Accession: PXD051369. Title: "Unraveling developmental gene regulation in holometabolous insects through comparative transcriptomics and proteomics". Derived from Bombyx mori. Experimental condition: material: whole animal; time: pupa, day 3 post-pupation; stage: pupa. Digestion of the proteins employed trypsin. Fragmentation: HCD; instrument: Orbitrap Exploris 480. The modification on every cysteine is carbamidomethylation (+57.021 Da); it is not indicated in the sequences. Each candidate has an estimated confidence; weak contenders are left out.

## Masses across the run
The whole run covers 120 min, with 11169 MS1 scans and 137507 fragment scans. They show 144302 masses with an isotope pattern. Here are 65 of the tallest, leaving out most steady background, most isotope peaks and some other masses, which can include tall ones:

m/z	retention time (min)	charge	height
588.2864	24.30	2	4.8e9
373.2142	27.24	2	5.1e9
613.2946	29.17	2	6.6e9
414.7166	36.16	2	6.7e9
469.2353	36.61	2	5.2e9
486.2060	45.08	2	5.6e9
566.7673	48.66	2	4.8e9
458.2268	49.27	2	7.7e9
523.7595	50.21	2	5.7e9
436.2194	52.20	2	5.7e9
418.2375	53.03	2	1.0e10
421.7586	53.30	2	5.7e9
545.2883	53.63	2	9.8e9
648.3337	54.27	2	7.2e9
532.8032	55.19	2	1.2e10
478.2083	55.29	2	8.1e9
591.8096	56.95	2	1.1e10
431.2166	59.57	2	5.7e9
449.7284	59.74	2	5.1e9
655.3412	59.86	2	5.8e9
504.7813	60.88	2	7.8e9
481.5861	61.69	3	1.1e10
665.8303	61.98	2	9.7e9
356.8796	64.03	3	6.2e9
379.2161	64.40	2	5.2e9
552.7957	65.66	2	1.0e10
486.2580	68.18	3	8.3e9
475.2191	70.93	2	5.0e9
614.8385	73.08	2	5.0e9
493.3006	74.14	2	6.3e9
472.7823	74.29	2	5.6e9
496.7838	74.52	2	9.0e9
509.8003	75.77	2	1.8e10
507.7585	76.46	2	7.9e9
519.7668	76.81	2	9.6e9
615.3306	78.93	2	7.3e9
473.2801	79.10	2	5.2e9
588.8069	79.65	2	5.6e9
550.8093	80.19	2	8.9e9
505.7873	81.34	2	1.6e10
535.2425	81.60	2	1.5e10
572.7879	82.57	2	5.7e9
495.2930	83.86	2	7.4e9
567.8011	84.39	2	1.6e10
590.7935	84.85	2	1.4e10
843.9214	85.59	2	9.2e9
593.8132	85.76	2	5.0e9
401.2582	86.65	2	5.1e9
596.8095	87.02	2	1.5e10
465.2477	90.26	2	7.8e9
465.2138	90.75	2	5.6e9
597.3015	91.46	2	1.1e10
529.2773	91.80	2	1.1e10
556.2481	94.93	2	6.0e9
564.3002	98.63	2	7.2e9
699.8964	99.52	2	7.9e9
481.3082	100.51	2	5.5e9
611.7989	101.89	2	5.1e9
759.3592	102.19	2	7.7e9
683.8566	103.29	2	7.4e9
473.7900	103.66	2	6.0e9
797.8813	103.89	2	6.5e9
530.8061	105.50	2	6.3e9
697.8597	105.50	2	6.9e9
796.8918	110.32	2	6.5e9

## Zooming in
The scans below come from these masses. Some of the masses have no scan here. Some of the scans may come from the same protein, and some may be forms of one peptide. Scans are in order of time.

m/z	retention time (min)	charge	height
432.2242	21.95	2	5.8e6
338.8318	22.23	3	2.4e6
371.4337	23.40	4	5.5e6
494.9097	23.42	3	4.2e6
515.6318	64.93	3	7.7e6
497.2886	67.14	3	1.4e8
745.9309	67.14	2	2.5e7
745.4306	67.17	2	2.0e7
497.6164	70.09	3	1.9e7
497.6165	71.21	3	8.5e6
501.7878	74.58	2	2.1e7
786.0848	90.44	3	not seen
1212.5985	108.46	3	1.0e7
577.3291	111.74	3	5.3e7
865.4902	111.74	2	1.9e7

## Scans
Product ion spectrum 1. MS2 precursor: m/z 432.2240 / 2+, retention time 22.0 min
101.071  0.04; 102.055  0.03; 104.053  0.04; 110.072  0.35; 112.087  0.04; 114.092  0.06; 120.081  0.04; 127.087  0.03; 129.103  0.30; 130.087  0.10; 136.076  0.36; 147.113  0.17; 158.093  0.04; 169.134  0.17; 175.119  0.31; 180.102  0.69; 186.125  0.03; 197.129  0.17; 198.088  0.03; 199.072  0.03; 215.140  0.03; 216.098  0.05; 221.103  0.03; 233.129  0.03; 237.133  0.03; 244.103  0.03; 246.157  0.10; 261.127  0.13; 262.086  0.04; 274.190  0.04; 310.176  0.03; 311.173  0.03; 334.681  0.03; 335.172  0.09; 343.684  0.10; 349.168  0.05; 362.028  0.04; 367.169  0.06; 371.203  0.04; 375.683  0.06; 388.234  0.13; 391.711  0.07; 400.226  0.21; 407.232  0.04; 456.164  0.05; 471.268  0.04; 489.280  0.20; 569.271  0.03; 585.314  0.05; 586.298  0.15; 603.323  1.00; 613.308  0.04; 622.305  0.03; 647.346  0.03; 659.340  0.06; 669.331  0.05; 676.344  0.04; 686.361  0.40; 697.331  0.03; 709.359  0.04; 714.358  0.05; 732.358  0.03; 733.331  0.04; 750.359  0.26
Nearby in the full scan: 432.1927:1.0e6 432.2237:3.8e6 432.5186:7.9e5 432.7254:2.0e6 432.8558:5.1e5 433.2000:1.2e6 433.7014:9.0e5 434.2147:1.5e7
Interpretation: IM(ox)NTNVR - 70% or LM(ox)NTNVR - 30%
These differ only by I and L, which have the same mass.
From: Short-chain dehydrogenease/reductase 2 (692845, Q2F651)
Annotated peaks, taking the likeliest candidate:
- imm M, 104.053
- imm R-NH3, 112.087
- y1-NH3+, 158.093
- y1+, 175.119
- b2-CH4SO+, 197.129
- b2+, 261.127
- y2+, 274.190
- b3-CH4SO+, 311.173
- y6-CH4SO++, 343.684
- y6-NH3++, 367.169
- y3-NH3+, 371.203
- y6++, 375.683
- y3+, 388.234
- p-CH4SO++, 400.226
- y4-H2O+, 471.268
- y4+, 489.280
- y5-H2O+, 585.314
- y5-NH3+, 586.298
- y5+, 603.323
- y6-CH4SO+, 686.361
- y6-NH3+, 733.331
- y6+, 750.359

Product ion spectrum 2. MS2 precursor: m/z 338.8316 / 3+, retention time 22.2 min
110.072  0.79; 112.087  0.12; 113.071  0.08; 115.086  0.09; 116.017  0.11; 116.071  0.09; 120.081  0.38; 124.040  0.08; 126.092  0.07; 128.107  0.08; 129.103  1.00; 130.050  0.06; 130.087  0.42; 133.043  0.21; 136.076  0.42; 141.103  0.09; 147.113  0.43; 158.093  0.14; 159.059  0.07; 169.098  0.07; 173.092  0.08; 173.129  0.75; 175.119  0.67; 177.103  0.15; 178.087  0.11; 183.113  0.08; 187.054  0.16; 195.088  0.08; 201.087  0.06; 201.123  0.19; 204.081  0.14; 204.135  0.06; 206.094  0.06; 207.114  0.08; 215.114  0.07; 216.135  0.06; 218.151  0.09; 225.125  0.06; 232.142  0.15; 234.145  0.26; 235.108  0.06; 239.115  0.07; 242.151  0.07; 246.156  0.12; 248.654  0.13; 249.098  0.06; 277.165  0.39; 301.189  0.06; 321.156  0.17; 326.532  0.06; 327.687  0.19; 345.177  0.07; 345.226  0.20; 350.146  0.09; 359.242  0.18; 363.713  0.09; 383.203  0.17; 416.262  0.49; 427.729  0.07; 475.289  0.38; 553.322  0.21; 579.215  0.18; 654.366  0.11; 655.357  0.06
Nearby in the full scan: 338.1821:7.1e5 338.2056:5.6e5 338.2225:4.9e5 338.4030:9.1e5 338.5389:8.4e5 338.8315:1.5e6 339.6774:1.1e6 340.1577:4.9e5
Interpretation: CAETHALGR - 99%
From: Short-chain dehydrogenease/reductase 2 (692845, Q2F651)
Annotated peaks:
- imm H, 110.072
- imm R-NH3, 112.087
- a1+, 133.043
- y1-NH3+, 158.093
- y1+, 175.119
- a2+, 204.081
- y2-NH3+, 215.114
- y2+, 232.142
- int. ALG, 242.151
- y5++, 277.165
- y6++, 327.687
- y3+, 345.226
- y7-H2O++, 383.203
- y4+, 416.262
- y8++, 427.729
- y5+, 553.322
- y6+, 654.366

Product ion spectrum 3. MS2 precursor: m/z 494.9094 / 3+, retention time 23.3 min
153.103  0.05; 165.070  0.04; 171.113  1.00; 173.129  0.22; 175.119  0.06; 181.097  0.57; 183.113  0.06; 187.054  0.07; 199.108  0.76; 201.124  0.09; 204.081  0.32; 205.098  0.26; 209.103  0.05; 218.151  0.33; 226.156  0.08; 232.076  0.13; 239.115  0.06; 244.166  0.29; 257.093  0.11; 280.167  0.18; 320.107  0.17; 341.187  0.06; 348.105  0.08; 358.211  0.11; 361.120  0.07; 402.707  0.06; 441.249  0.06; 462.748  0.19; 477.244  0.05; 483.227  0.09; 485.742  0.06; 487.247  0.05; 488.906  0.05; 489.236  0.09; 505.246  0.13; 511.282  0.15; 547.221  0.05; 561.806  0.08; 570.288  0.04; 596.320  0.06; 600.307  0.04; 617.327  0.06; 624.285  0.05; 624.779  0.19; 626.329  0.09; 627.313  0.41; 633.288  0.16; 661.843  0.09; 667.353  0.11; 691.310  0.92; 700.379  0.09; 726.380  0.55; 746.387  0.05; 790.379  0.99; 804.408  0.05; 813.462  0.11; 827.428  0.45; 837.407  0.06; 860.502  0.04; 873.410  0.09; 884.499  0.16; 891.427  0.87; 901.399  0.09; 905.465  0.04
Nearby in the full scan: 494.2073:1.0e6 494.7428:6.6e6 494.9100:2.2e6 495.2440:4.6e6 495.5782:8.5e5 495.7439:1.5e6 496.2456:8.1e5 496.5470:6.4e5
Relative to scan 2, this peptide measures about 468.23 Da heavier. Moved by the same mass, divided by the ion's charge: scan 2's y2+ to 700.379 (y7+ here), y3+ to 813.462 (y8+ here), y4+ to 884.499 (y9+ here), y5++ to 511.282 (y10++ here), y6++ to 561.806 (y11++ here).
Interpretation: CAETHALGRPGDAK - 99%
From: Short-chain dehydrogenease/reductase 2 (692845, Q2F651)
Annotated peaks:
- y2-NH3+, 201.124
- a2+, 204.081
- y2+, 218.151
- b2+, 232.076
- b3+, 361.120
- y5+, 487.247
- p-H2O+++, 488.906
- p-NH3+++, 489.236
- y10++, 511.282
- y11++, 561.806
- y12-H2O++, 617.327
- b12-H2O++, 624.285
- b12-NH3++, 624.779
- y12++, 626.329
- b12++, 633.288
- y13++, 661.843
- y7+, 700.379
- y8+, 813.462
- y9+, 884.499

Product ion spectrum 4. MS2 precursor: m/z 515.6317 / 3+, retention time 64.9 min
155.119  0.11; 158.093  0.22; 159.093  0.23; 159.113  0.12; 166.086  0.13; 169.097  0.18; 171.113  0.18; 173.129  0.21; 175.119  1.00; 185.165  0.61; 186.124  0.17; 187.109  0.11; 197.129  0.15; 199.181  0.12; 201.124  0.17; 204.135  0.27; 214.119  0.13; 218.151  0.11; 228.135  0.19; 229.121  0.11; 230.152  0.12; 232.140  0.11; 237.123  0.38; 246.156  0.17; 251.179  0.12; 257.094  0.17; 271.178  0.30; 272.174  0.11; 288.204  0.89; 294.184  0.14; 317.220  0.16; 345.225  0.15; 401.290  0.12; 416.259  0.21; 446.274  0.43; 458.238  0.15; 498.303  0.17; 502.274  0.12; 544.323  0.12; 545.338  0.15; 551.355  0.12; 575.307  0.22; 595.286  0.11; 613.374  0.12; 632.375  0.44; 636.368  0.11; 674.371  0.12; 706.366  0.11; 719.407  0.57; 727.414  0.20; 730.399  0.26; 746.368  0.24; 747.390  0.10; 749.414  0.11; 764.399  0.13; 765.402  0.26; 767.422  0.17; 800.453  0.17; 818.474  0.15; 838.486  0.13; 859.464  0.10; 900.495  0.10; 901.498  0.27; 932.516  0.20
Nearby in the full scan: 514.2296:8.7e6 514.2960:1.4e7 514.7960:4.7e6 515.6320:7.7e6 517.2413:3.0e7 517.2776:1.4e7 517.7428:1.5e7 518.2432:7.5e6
Interpretation: TKGNIVNVSSVTGLR - 99%
From: Short-chain dehydrogenease/reductase 2 (692845, Q2F651)
Annotated peaks:
- y1-NH3+, 158.093
- y1+, 175.119
- b2+, 230.152
- y2-NH3+, 271.178
- y2+, 288.204
- y3+, 345.225
- y4+, 446.274
- y5+, 545.338
- b6+, 613.374
- y6+, 632.375
- y7+, 719.407
- b7+, 727.414
- y8+, 818.474
- y9+, 932.516

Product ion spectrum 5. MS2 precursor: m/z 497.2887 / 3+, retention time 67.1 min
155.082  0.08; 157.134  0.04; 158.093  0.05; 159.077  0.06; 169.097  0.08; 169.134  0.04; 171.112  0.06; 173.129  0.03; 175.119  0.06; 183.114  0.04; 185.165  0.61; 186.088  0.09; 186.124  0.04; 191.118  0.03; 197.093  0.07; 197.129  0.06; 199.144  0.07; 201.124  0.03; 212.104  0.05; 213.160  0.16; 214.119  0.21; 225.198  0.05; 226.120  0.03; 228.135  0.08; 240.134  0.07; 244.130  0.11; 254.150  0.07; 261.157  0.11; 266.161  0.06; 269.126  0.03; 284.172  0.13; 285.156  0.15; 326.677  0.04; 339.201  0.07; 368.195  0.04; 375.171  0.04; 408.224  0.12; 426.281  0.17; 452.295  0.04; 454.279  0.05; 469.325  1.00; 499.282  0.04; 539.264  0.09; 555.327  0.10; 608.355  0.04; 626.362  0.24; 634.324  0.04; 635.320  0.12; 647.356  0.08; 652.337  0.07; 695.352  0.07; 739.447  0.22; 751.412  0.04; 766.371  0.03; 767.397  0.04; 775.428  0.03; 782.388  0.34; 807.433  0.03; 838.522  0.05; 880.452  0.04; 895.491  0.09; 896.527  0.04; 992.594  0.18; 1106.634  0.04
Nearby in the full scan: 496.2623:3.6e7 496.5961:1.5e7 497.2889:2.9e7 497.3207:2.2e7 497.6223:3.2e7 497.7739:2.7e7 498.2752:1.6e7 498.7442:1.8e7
Interpretation: VNAVNPGVIATGLHK - 99%
From: Short-chain dehydrogenease/reductase 2 (692845, Q2F651)
Annotated peaks:
- a2+, 186.124
- b2-NH3+, 197.093
- b2+, 214.119
- int. PGV, 254.150
- y2-H2O+, 266.161
- int. NPG, 269.126
- y2+, 284.172
- b3+, 285.156
- int. VNPG, 368.195
- y4+, 454.279
- y5+, 555.327
- y6-H2O+, 608.355
- y6+, 626.362
- b7-NH3+, 635.320
- b7+, 652.337
- y7+, 739.447
- b8+, 751.412
- y8+, 838.522
- y10+, 992.594
- y11+, 1106.634

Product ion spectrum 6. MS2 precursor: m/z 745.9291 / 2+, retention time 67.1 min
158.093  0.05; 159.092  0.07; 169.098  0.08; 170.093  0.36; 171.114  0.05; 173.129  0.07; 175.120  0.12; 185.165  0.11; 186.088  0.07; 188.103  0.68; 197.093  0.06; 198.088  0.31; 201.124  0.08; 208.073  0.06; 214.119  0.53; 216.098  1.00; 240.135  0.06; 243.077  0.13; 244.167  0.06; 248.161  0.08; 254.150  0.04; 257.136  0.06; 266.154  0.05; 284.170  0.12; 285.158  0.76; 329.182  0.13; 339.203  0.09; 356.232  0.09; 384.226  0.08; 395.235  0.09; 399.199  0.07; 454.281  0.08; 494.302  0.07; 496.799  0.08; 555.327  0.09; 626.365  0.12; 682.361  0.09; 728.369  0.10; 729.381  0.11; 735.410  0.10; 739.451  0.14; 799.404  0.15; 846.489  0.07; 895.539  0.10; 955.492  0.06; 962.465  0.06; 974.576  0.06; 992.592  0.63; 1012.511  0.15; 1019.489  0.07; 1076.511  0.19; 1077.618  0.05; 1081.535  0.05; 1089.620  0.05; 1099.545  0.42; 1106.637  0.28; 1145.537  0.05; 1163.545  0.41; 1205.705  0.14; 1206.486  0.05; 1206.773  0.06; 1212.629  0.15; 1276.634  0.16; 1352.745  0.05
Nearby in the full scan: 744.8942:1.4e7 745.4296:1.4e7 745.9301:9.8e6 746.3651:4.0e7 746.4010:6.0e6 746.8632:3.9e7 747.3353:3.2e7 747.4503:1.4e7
Interpretation: VNAVNPGVIATGLHK isolated at M+1 - 99%
From: Short-chain dehydrogenease/reductase 2 (692845, Q2F651)
Annotated peaks:
- b2-NH3+, 197.093
- b2+, 214.119
- int. PGV, 254.150
- y2+, 284.170
- b3+, 285.158
- a4+, 356.232
- b4+, 384.226
- int. NAVN, 399.199
- y4+, 454.281
- y10++, 496.799
- y5+, 555.327
- y6+, 626.365
- y7+, 739.451
- b9-H2O+, 846.489
- y9+, 895.539
- y10-H2O+, 974.576
- y10+, 992.592
- y11+, 1106.637
- y12+, 1205.705

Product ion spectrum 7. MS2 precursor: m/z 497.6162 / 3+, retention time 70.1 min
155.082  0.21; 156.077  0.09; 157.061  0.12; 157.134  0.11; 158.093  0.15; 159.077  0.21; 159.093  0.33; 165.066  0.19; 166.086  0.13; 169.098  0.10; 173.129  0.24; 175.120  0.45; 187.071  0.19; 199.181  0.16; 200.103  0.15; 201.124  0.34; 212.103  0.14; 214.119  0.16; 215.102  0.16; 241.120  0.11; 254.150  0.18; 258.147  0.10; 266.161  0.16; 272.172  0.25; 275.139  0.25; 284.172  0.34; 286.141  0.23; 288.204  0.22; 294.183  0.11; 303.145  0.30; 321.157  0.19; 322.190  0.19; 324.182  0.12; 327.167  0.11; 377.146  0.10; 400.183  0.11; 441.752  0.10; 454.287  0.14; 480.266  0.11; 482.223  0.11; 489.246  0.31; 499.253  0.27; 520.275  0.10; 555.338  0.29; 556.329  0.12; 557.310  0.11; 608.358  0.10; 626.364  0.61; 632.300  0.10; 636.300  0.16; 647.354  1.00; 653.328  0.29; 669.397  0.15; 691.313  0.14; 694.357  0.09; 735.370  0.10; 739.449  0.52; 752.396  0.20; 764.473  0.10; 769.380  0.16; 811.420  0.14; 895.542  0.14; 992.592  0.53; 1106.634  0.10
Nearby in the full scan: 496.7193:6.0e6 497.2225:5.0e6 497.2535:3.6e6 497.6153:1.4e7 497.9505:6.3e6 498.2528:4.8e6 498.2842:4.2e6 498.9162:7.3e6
Compared with scan 5, the neutral mass is about 0.98 Da heavier. Recurring here: that scan's y2+, y6+, y7+, y10+ and y11+. Shifted by that mass: that scan's b2+ to 215.102, b3+ to 286.141, b7+ to 653.328, b8+ to 752.396.
Interpretation: VN(deam)AVNPGVIATGLHK - 95%
From: Short-chain dehydrogenease/reductase 2 (692845, Q2F651)
Annotated peaks:
- b2+, 215.102
- int. PGV, 254.150
- a3+, 258.147
- y2-H2O+, 266.161
- y2+, 284.172
- b3+, 286.141
- int. N(deam)AVN, 400.183
- b5-NH3+, 482.223
- b5+, 499.253
- y6-H2O+, 608.358
- y6+, 626.364
- b7-NH3+, 636.300
- b7+, 653.328
- b8-NH3+, 735.370
- y7+, 739.449
- b8+, 752.396
- y9+, 895.542
- y10+, 992.592
- y11+, 1106.634

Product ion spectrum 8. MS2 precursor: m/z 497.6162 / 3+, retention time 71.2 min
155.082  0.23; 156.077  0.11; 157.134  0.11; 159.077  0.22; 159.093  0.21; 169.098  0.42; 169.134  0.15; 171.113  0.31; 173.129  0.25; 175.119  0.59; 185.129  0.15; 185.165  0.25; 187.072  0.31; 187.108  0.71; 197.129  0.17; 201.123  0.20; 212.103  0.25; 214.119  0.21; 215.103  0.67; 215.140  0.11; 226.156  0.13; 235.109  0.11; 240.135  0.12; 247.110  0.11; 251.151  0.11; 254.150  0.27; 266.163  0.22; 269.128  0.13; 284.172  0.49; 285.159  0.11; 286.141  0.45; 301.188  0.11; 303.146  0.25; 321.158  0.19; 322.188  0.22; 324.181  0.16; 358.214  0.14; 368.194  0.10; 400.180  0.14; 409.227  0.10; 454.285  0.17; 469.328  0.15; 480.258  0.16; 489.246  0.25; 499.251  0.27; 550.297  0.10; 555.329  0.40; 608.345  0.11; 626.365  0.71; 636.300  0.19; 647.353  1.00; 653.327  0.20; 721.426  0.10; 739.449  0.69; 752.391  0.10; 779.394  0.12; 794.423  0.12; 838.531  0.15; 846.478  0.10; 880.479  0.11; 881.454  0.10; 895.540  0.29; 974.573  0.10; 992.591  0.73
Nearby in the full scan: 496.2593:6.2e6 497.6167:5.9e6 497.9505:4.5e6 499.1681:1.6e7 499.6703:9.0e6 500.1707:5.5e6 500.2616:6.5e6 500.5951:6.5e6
The same precursor as scan 7. Shared peaks include scan 7's b5+, b7+, b8+, y2+, y6+, y7+, y9+ and y10+.
Interpretation: VN(deam)AVNPGVIATGLHK - 90% or VNAVN(deam)PGVIATGLHK - 5%
Same sequence; the site is what is uncertain.
From: Short-chain dehydrogenease/reductase 2 (692845, Q2F651)
Annotated peaks, taking the likeliest candidate:
- int. PG, 155.082
- int. IA-CO, 157.134
- int. TG, 159.077
- int. AV, 171.113
- int. IA, 185.129
- int. N(deam)A, 187.072
- a2+, 187.108
- int. NP, 212.103
- int. VN, 214.119
- b2+, 215.103
- int. LH, 251.151
- int. PGV, 254.150
- y2-H2O+, 266.163
- y2+, 284.172
- int. AVN, 285.159
- b3+, 286.141
- int. VNPG, 368.194
- y4+, 454.285
- b5+, 499.251
- y5+, 555.329
- y6-H2O+, 608.345
- y6+, 626.365
- b7-NH3+, 636.300
- b7+, 653.327
- y7-H2O+, 721.426
- y7+, 739.449
- b8+, 752.391
- y8+, 838.531
- y9+, 895.540
- y10-H2O+, 974.573
- y10+, 992.591

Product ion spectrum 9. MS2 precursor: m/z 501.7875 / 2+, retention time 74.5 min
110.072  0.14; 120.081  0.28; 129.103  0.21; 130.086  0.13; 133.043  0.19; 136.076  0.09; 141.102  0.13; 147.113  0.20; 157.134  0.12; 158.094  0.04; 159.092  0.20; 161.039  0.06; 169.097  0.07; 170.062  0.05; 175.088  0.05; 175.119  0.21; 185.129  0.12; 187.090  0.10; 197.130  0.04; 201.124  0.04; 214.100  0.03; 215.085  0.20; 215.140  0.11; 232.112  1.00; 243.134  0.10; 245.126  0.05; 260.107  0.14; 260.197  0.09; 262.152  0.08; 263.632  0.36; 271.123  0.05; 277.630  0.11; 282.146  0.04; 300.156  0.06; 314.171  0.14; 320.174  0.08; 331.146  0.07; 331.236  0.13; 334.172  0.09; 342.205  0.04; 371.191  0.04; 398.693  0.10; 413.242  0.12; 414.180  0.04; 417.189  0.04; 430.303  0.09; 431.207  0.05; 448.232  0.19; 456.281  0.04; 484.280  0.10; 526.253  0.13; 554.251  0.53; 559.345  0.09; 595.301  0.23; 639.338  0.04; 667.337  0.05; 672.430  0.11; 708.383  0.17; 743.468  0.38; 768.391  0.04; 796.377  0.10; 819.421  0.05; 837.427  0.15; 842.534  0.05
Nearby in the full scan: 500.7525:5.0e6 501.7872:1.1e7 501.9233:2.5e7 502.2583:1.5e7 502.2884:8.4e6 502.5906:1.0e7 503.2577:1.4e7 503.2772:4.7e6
Interpretation: CVALEVALK - 99%
From: Short-chain dehydrogenease/reductase 2 (692845, Q2F651)
Annotated peaks:
- y1-H2O+, 129.103
- y1-NH3+, 130.086
- a1+, 133.043
- y1+, 147.113
- a2+, 232.112
- b2+, 260.107
- y2+, 260.197
- int. EVA-H2O, 282.146
- int. EVA, 300.156
- int. ALE, 314.171
- b3+, 331.146
- y3+, 331.236
- int. LEV, 342.205
- int. VALE, 413.242
- y4+, 430.303
- y5+, 559.345
- y6+, 672.430
- y7+, 743.468
- y8+, 842.534
Probably co-isolated: MREHLELFWSR [z=3] - y1+ 175.119, y2+ 262.152, b3+ 417.189, y3+ 448.232, b4+ 554.251, y4+ 595.301, b5+ 667.337, y5+ 708.383, b6+ 796.377, y6+ 837.427

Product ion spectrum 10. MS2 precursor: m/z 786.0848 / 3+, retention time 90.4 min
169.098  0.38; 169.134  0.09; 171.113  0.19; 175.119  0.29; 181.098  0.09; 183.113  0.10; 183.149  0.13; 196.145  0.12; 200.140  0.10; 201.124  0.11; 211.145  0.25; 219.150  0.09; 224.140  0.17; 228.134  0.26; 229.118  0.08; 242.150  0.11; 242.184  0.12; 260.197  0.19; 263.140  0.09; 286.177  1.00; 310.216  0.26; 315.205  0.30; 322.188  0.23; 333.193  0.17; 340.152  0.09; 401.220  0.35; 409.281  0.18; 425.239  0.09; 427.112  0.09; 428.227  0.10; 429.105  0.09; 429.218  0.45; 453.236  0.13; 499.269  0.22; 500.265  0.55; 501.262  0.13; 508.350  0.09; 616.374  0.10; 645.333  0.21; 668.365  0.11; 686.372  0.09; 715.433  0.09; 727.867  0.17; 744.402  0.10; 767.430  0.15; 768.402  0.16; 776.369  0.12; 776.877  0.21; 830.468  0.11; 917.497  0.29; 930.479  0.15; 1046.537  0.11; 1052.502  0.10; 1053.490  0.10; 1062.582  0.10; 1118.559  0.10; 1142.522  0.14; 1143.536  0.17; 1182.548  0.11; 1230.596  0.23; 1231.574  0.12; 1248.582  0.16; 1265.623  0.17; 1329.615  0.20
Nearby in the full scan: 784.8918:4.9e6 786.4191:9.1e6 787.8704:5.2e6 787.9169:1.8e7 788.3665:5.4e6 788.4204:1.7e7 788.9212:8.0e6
Interpretation: IKPLVVVADM(ox)NNESDVENIIK - 90%
From: Short-chain dehydrogenease/reductase 2 (692845, Q2F651)
Annotated peaks:
- b2+, 242.184
- y2+, 260.197
- y5+, 616.374
- y6+, 715.433
- y7+, 830.468
- y8+, 917.497
- y9+, 1046.537
- y10-NH3+, 1143.536

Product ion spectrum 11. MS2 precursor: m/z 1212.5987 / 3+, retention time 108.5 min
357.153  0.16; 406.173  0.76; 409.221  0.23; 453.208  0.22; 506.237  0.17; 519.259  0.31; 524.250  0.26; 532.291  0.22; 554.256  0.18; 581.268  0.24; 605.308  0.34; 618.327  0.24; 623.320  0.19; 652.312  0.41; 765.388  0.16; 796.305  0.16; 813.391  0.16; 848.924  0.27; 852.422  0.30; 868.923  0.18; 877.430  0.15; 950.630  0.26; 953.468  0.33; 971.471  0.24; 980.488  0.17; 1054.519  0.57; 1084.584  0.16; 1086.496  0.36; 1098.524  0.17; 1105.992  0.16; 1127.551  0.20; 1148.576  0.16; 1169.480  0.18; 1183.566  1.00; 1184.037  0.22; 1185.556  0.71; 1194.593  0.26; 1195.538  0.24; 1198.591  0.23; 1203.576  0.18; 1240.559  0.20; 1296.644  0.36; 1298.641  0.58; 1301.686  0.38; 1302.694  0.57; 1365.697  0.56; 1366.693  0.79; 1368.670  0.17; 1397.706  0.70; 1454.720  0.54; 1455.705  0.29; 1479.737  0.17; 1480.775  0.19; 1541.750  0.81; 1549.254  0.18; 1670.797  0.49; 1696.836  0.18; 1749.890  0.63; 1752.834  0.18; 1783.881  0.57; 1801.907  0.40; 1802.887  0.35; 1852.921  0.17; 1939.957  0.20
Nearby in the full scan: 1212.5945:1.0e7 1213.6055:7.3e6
Interpretation: TVDNYHQLDVLVNNAGVLESGTIETTSLAQYDR - 99%
From: Short-chain dehydrogenease/reductase 2 (692845, Q2F651)
Annotated peaks:
- b6-NH3++, 357.153
- y3+, 453.208
- y9-NH3++, 519.259
- y4+, 581.268
- y5+, 652.312
- y6+, 765.388
- b14++, 813.391
- b15++, 848.924
- y7+, 852.422
- b16-NH3++, 868.923
- b16++, 877.430
- y8+, 953.468
- b8+, 971.471
- y9+, 1054.519
- b9+, 1086.496
- y10+, 1183.566
- b10+, 1185.556
- y11+, 1296.644
- b11+, 1298.641
- b12+, 1397.706
- y13+, 1454.720
- y14+, 1541.750
- y15+, 1670.797
- b15+, 1696.836
- y16+, 1783.881
- b17+, 1852.921
- y18+, 1939.957

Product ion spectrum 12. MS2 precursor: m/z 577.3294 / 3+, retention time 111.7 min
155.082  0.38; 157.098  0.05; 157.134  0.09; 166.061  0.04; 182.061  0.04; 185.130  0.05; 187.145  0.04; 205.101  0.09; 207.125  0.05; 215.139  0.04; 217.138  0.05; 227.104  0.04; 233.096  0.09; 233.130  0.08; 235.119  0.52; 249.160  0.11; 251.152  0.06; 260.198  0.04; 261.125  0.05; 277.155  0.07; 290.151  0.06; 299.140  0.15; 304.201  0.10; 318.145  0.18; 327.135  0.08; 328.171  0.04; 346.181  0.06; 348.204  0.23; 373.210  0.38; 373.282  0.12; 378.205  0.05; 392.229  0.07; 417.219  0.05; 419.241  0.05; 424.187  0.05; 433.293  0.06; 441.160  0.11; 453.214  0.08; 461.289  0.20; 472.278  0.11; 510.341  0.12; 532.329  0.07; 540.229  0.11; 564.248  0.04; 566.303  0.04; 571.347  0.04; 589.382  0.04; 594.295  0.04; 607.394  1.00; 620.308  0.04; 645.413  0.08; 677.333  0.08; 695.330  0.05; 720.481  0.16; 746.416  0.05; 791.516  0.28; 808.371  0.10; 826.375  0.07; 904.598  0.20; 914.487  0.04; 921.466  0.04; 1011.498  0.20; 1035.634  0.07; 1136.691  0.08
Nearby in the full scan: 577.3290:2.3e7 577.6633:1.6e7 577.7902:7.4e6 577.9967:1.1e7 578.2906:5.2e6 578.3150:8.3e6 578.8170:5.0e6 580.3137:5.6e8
Interpretation: GPYYLTMLAIPHLIK - 99%
From: Short-chain dehydrogenease/reductase 2 (692845, Q2F651)
Annotated peaks:
- b2+, 155.082
- int. LA-CO, 157.134
- int. LA, 185.130
- y3++, 187.145
- int. TM-CO, 205.101
- int. PH-CO, 207.125
- int. LT, 215.139
- int. TM, 233.096
- int. PY-CO, 233.130
- int. PH, 235.119
- int. YL-CO, 249.160
- int. HL, 251.152
- y2+, 260.198
- int. PY, 261.125
- int. YL, 277.155
- a3+, 290.151
- int. YY-CO, 299.140
- y5++, 304.201
- b3+, 318.145
- int. YY, 327.135
- int. LTM-H2O, 328.171
- int. LTM, 346.181
- int. IPH, 348.204
- y3+, 373.282
- int. YLT, 378.205
- int. TMLA, 417.219
- int. AIPH, 419.241
- int. PYY, 424.187
- int. IPHL, 461.289
- y4+, 510.341
- b5+, 594.295
- y5+, 607.394
- b6-H2O+, 677.333
- y6+, 720.481
- y7+, 791.516
- b7-H2O+, 808.371
- b7+, 826.375
- y8+, 904.598
- y9+, 1035.634
- y10+, 1136.691

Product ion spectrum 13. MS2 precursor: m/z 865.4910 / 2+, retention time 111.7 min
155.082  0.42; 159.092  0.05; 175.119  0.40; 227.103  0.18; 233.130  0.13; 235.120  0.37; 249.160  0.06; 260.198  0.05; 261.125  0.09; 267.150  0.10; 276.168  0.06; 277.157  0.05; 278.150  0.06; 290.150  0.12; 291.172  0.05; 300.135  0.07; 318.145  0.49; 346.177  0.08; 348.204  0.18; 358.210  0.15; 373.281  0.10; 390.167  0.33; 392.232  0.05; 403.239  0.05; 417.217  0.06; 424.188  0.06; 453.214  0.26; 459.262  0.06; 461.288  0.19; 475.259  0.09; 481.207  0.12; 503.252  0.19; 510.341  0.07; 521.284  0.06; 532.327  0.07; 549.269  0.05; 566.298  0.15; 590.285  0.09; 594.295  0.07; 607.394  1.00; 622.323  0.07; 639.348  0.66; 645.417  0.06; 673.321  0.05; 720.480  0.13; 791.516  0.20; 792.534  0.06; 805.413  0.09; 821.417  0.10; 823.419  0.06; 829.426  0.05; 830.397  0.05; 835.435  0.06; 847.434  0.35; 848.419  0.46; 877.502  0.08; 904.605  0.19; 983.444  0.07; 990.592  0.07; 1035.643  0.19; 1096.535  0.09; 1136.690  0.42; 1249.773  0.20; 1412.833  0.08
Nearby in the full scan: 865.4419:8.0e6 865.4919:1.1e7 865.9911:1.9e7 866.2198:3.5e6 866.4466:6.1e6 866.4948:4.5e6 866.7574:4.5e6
Same neutral mass as scan 12, in a different charge state and at about the same time. Shared peaks include scan 12's y3+, y4+, y5+, y6+, y7+, y8+, y9+ and y10+.
Interpretation: GPYYLTMLAIPHLIK - 99%
From: Short-chain dehydrogenease/reductase 2 (692845, Q2F651)
Annotated peaks:
- b2+, 155.082
- y2+, 260.198
- a3+, 290.150
- b3-H2O+, 300.135
- b3+, 318.145
- int. IPH, 348.204
- y3+, 373.281
- int. TMLA, 417.217
- int. PYY, 424.188
- a4+, 453.214
- int. LTML, 459.262
- int. IPHL, 461.288
- b4+, 481.207
- y4+, 510.341
- a5+, 566.298
- b5+, 594.295
- y5+, 607.394
- y6+, 720.480
- y7+, 791.516
- y8+, 904.605
- y9+, 1035.643
- y10+, 1136.690
- y11+, 1249.773
- y12+, 1412.833

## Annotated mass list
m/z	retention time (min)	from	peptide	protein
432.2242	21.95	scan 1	IM(ox)NTNVR (I or L uncertain)	Short-chain dehydrogenease/reductase 2 (Q2F651)
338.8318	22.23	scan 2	CAETHALGR	Short-chain dehydrogenease/reductase 2 (Q2F651)
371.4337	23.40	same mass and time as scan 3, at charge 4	CAETHALGRPGDAK	Short-chain dehydrogenease/reductase 2 (Q2F651)
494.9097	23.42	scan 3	CAETHALGRPGDAK	Short-chain dehydrogenease/reductase 2 (Q2F651)
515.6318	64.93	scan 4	TKGNIVNVSSVTGLR	Short-chain dehydrogenease/reductase 2 (Q2F651)
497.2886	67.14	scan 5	VNAVNPGVIATGLHK	Short-chain dehydrogenease/reductase 2 (Q2F651)
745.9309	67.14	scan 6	VNAVNPGVIATGLHK isolated at M+1	Short-chain dehydrogenease/reductase 2 (Q2F651)
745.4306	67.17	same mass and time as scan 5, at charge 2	VNAVNPGVIATGLHK	Short-chain dehydrogenease/reductase 2 (Q2F651)
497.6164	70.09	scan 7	VN(deam)AVNPGVIATGLHK	Short-chain dehydrogenease/reductase 2 (Q2F651)
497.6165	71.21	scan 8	VN(deam)AVNPGVIATGLHK (site uncertain)	Short-chain dehydrogenease/reductase 2 (Q2F651)
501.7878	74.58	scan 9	CVALEVALK	Short-chain dehydrogenease/reductase 2 (Q2F651)
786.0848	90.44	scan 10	IKPLVVVADM(ox)NNESDVENIIK	Short-chain dehydrogenease/reductase 2 (Q2F651)
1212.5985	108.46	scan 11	TVDNYHQLDVLVNNAGVLESGTIETTSLAQYDR	Short-chain dehydrogenease/reductase 2 (Q2F651)
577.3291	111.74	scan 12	GPYYLTMLAIPHLIK	Short-chain dehydrogenease/reductase 2 (Q2F651)
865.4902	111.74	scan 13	GPYYLTMLAIPHLIK	Short-chain dehydrogenease/reductase 2 (Q2F651)

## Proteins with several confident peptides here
- Scans 1, 2, 3, 4, 5, 6, 7, 8, 9, 10, 11, 12 and 13: 9 peptides of Short-chain dehydrogenease/reductase 2 (692845, Q2F651). These scans cover residues 56-76, 78-147, 168-176, 180-194 and 212-225 of its 259 residues.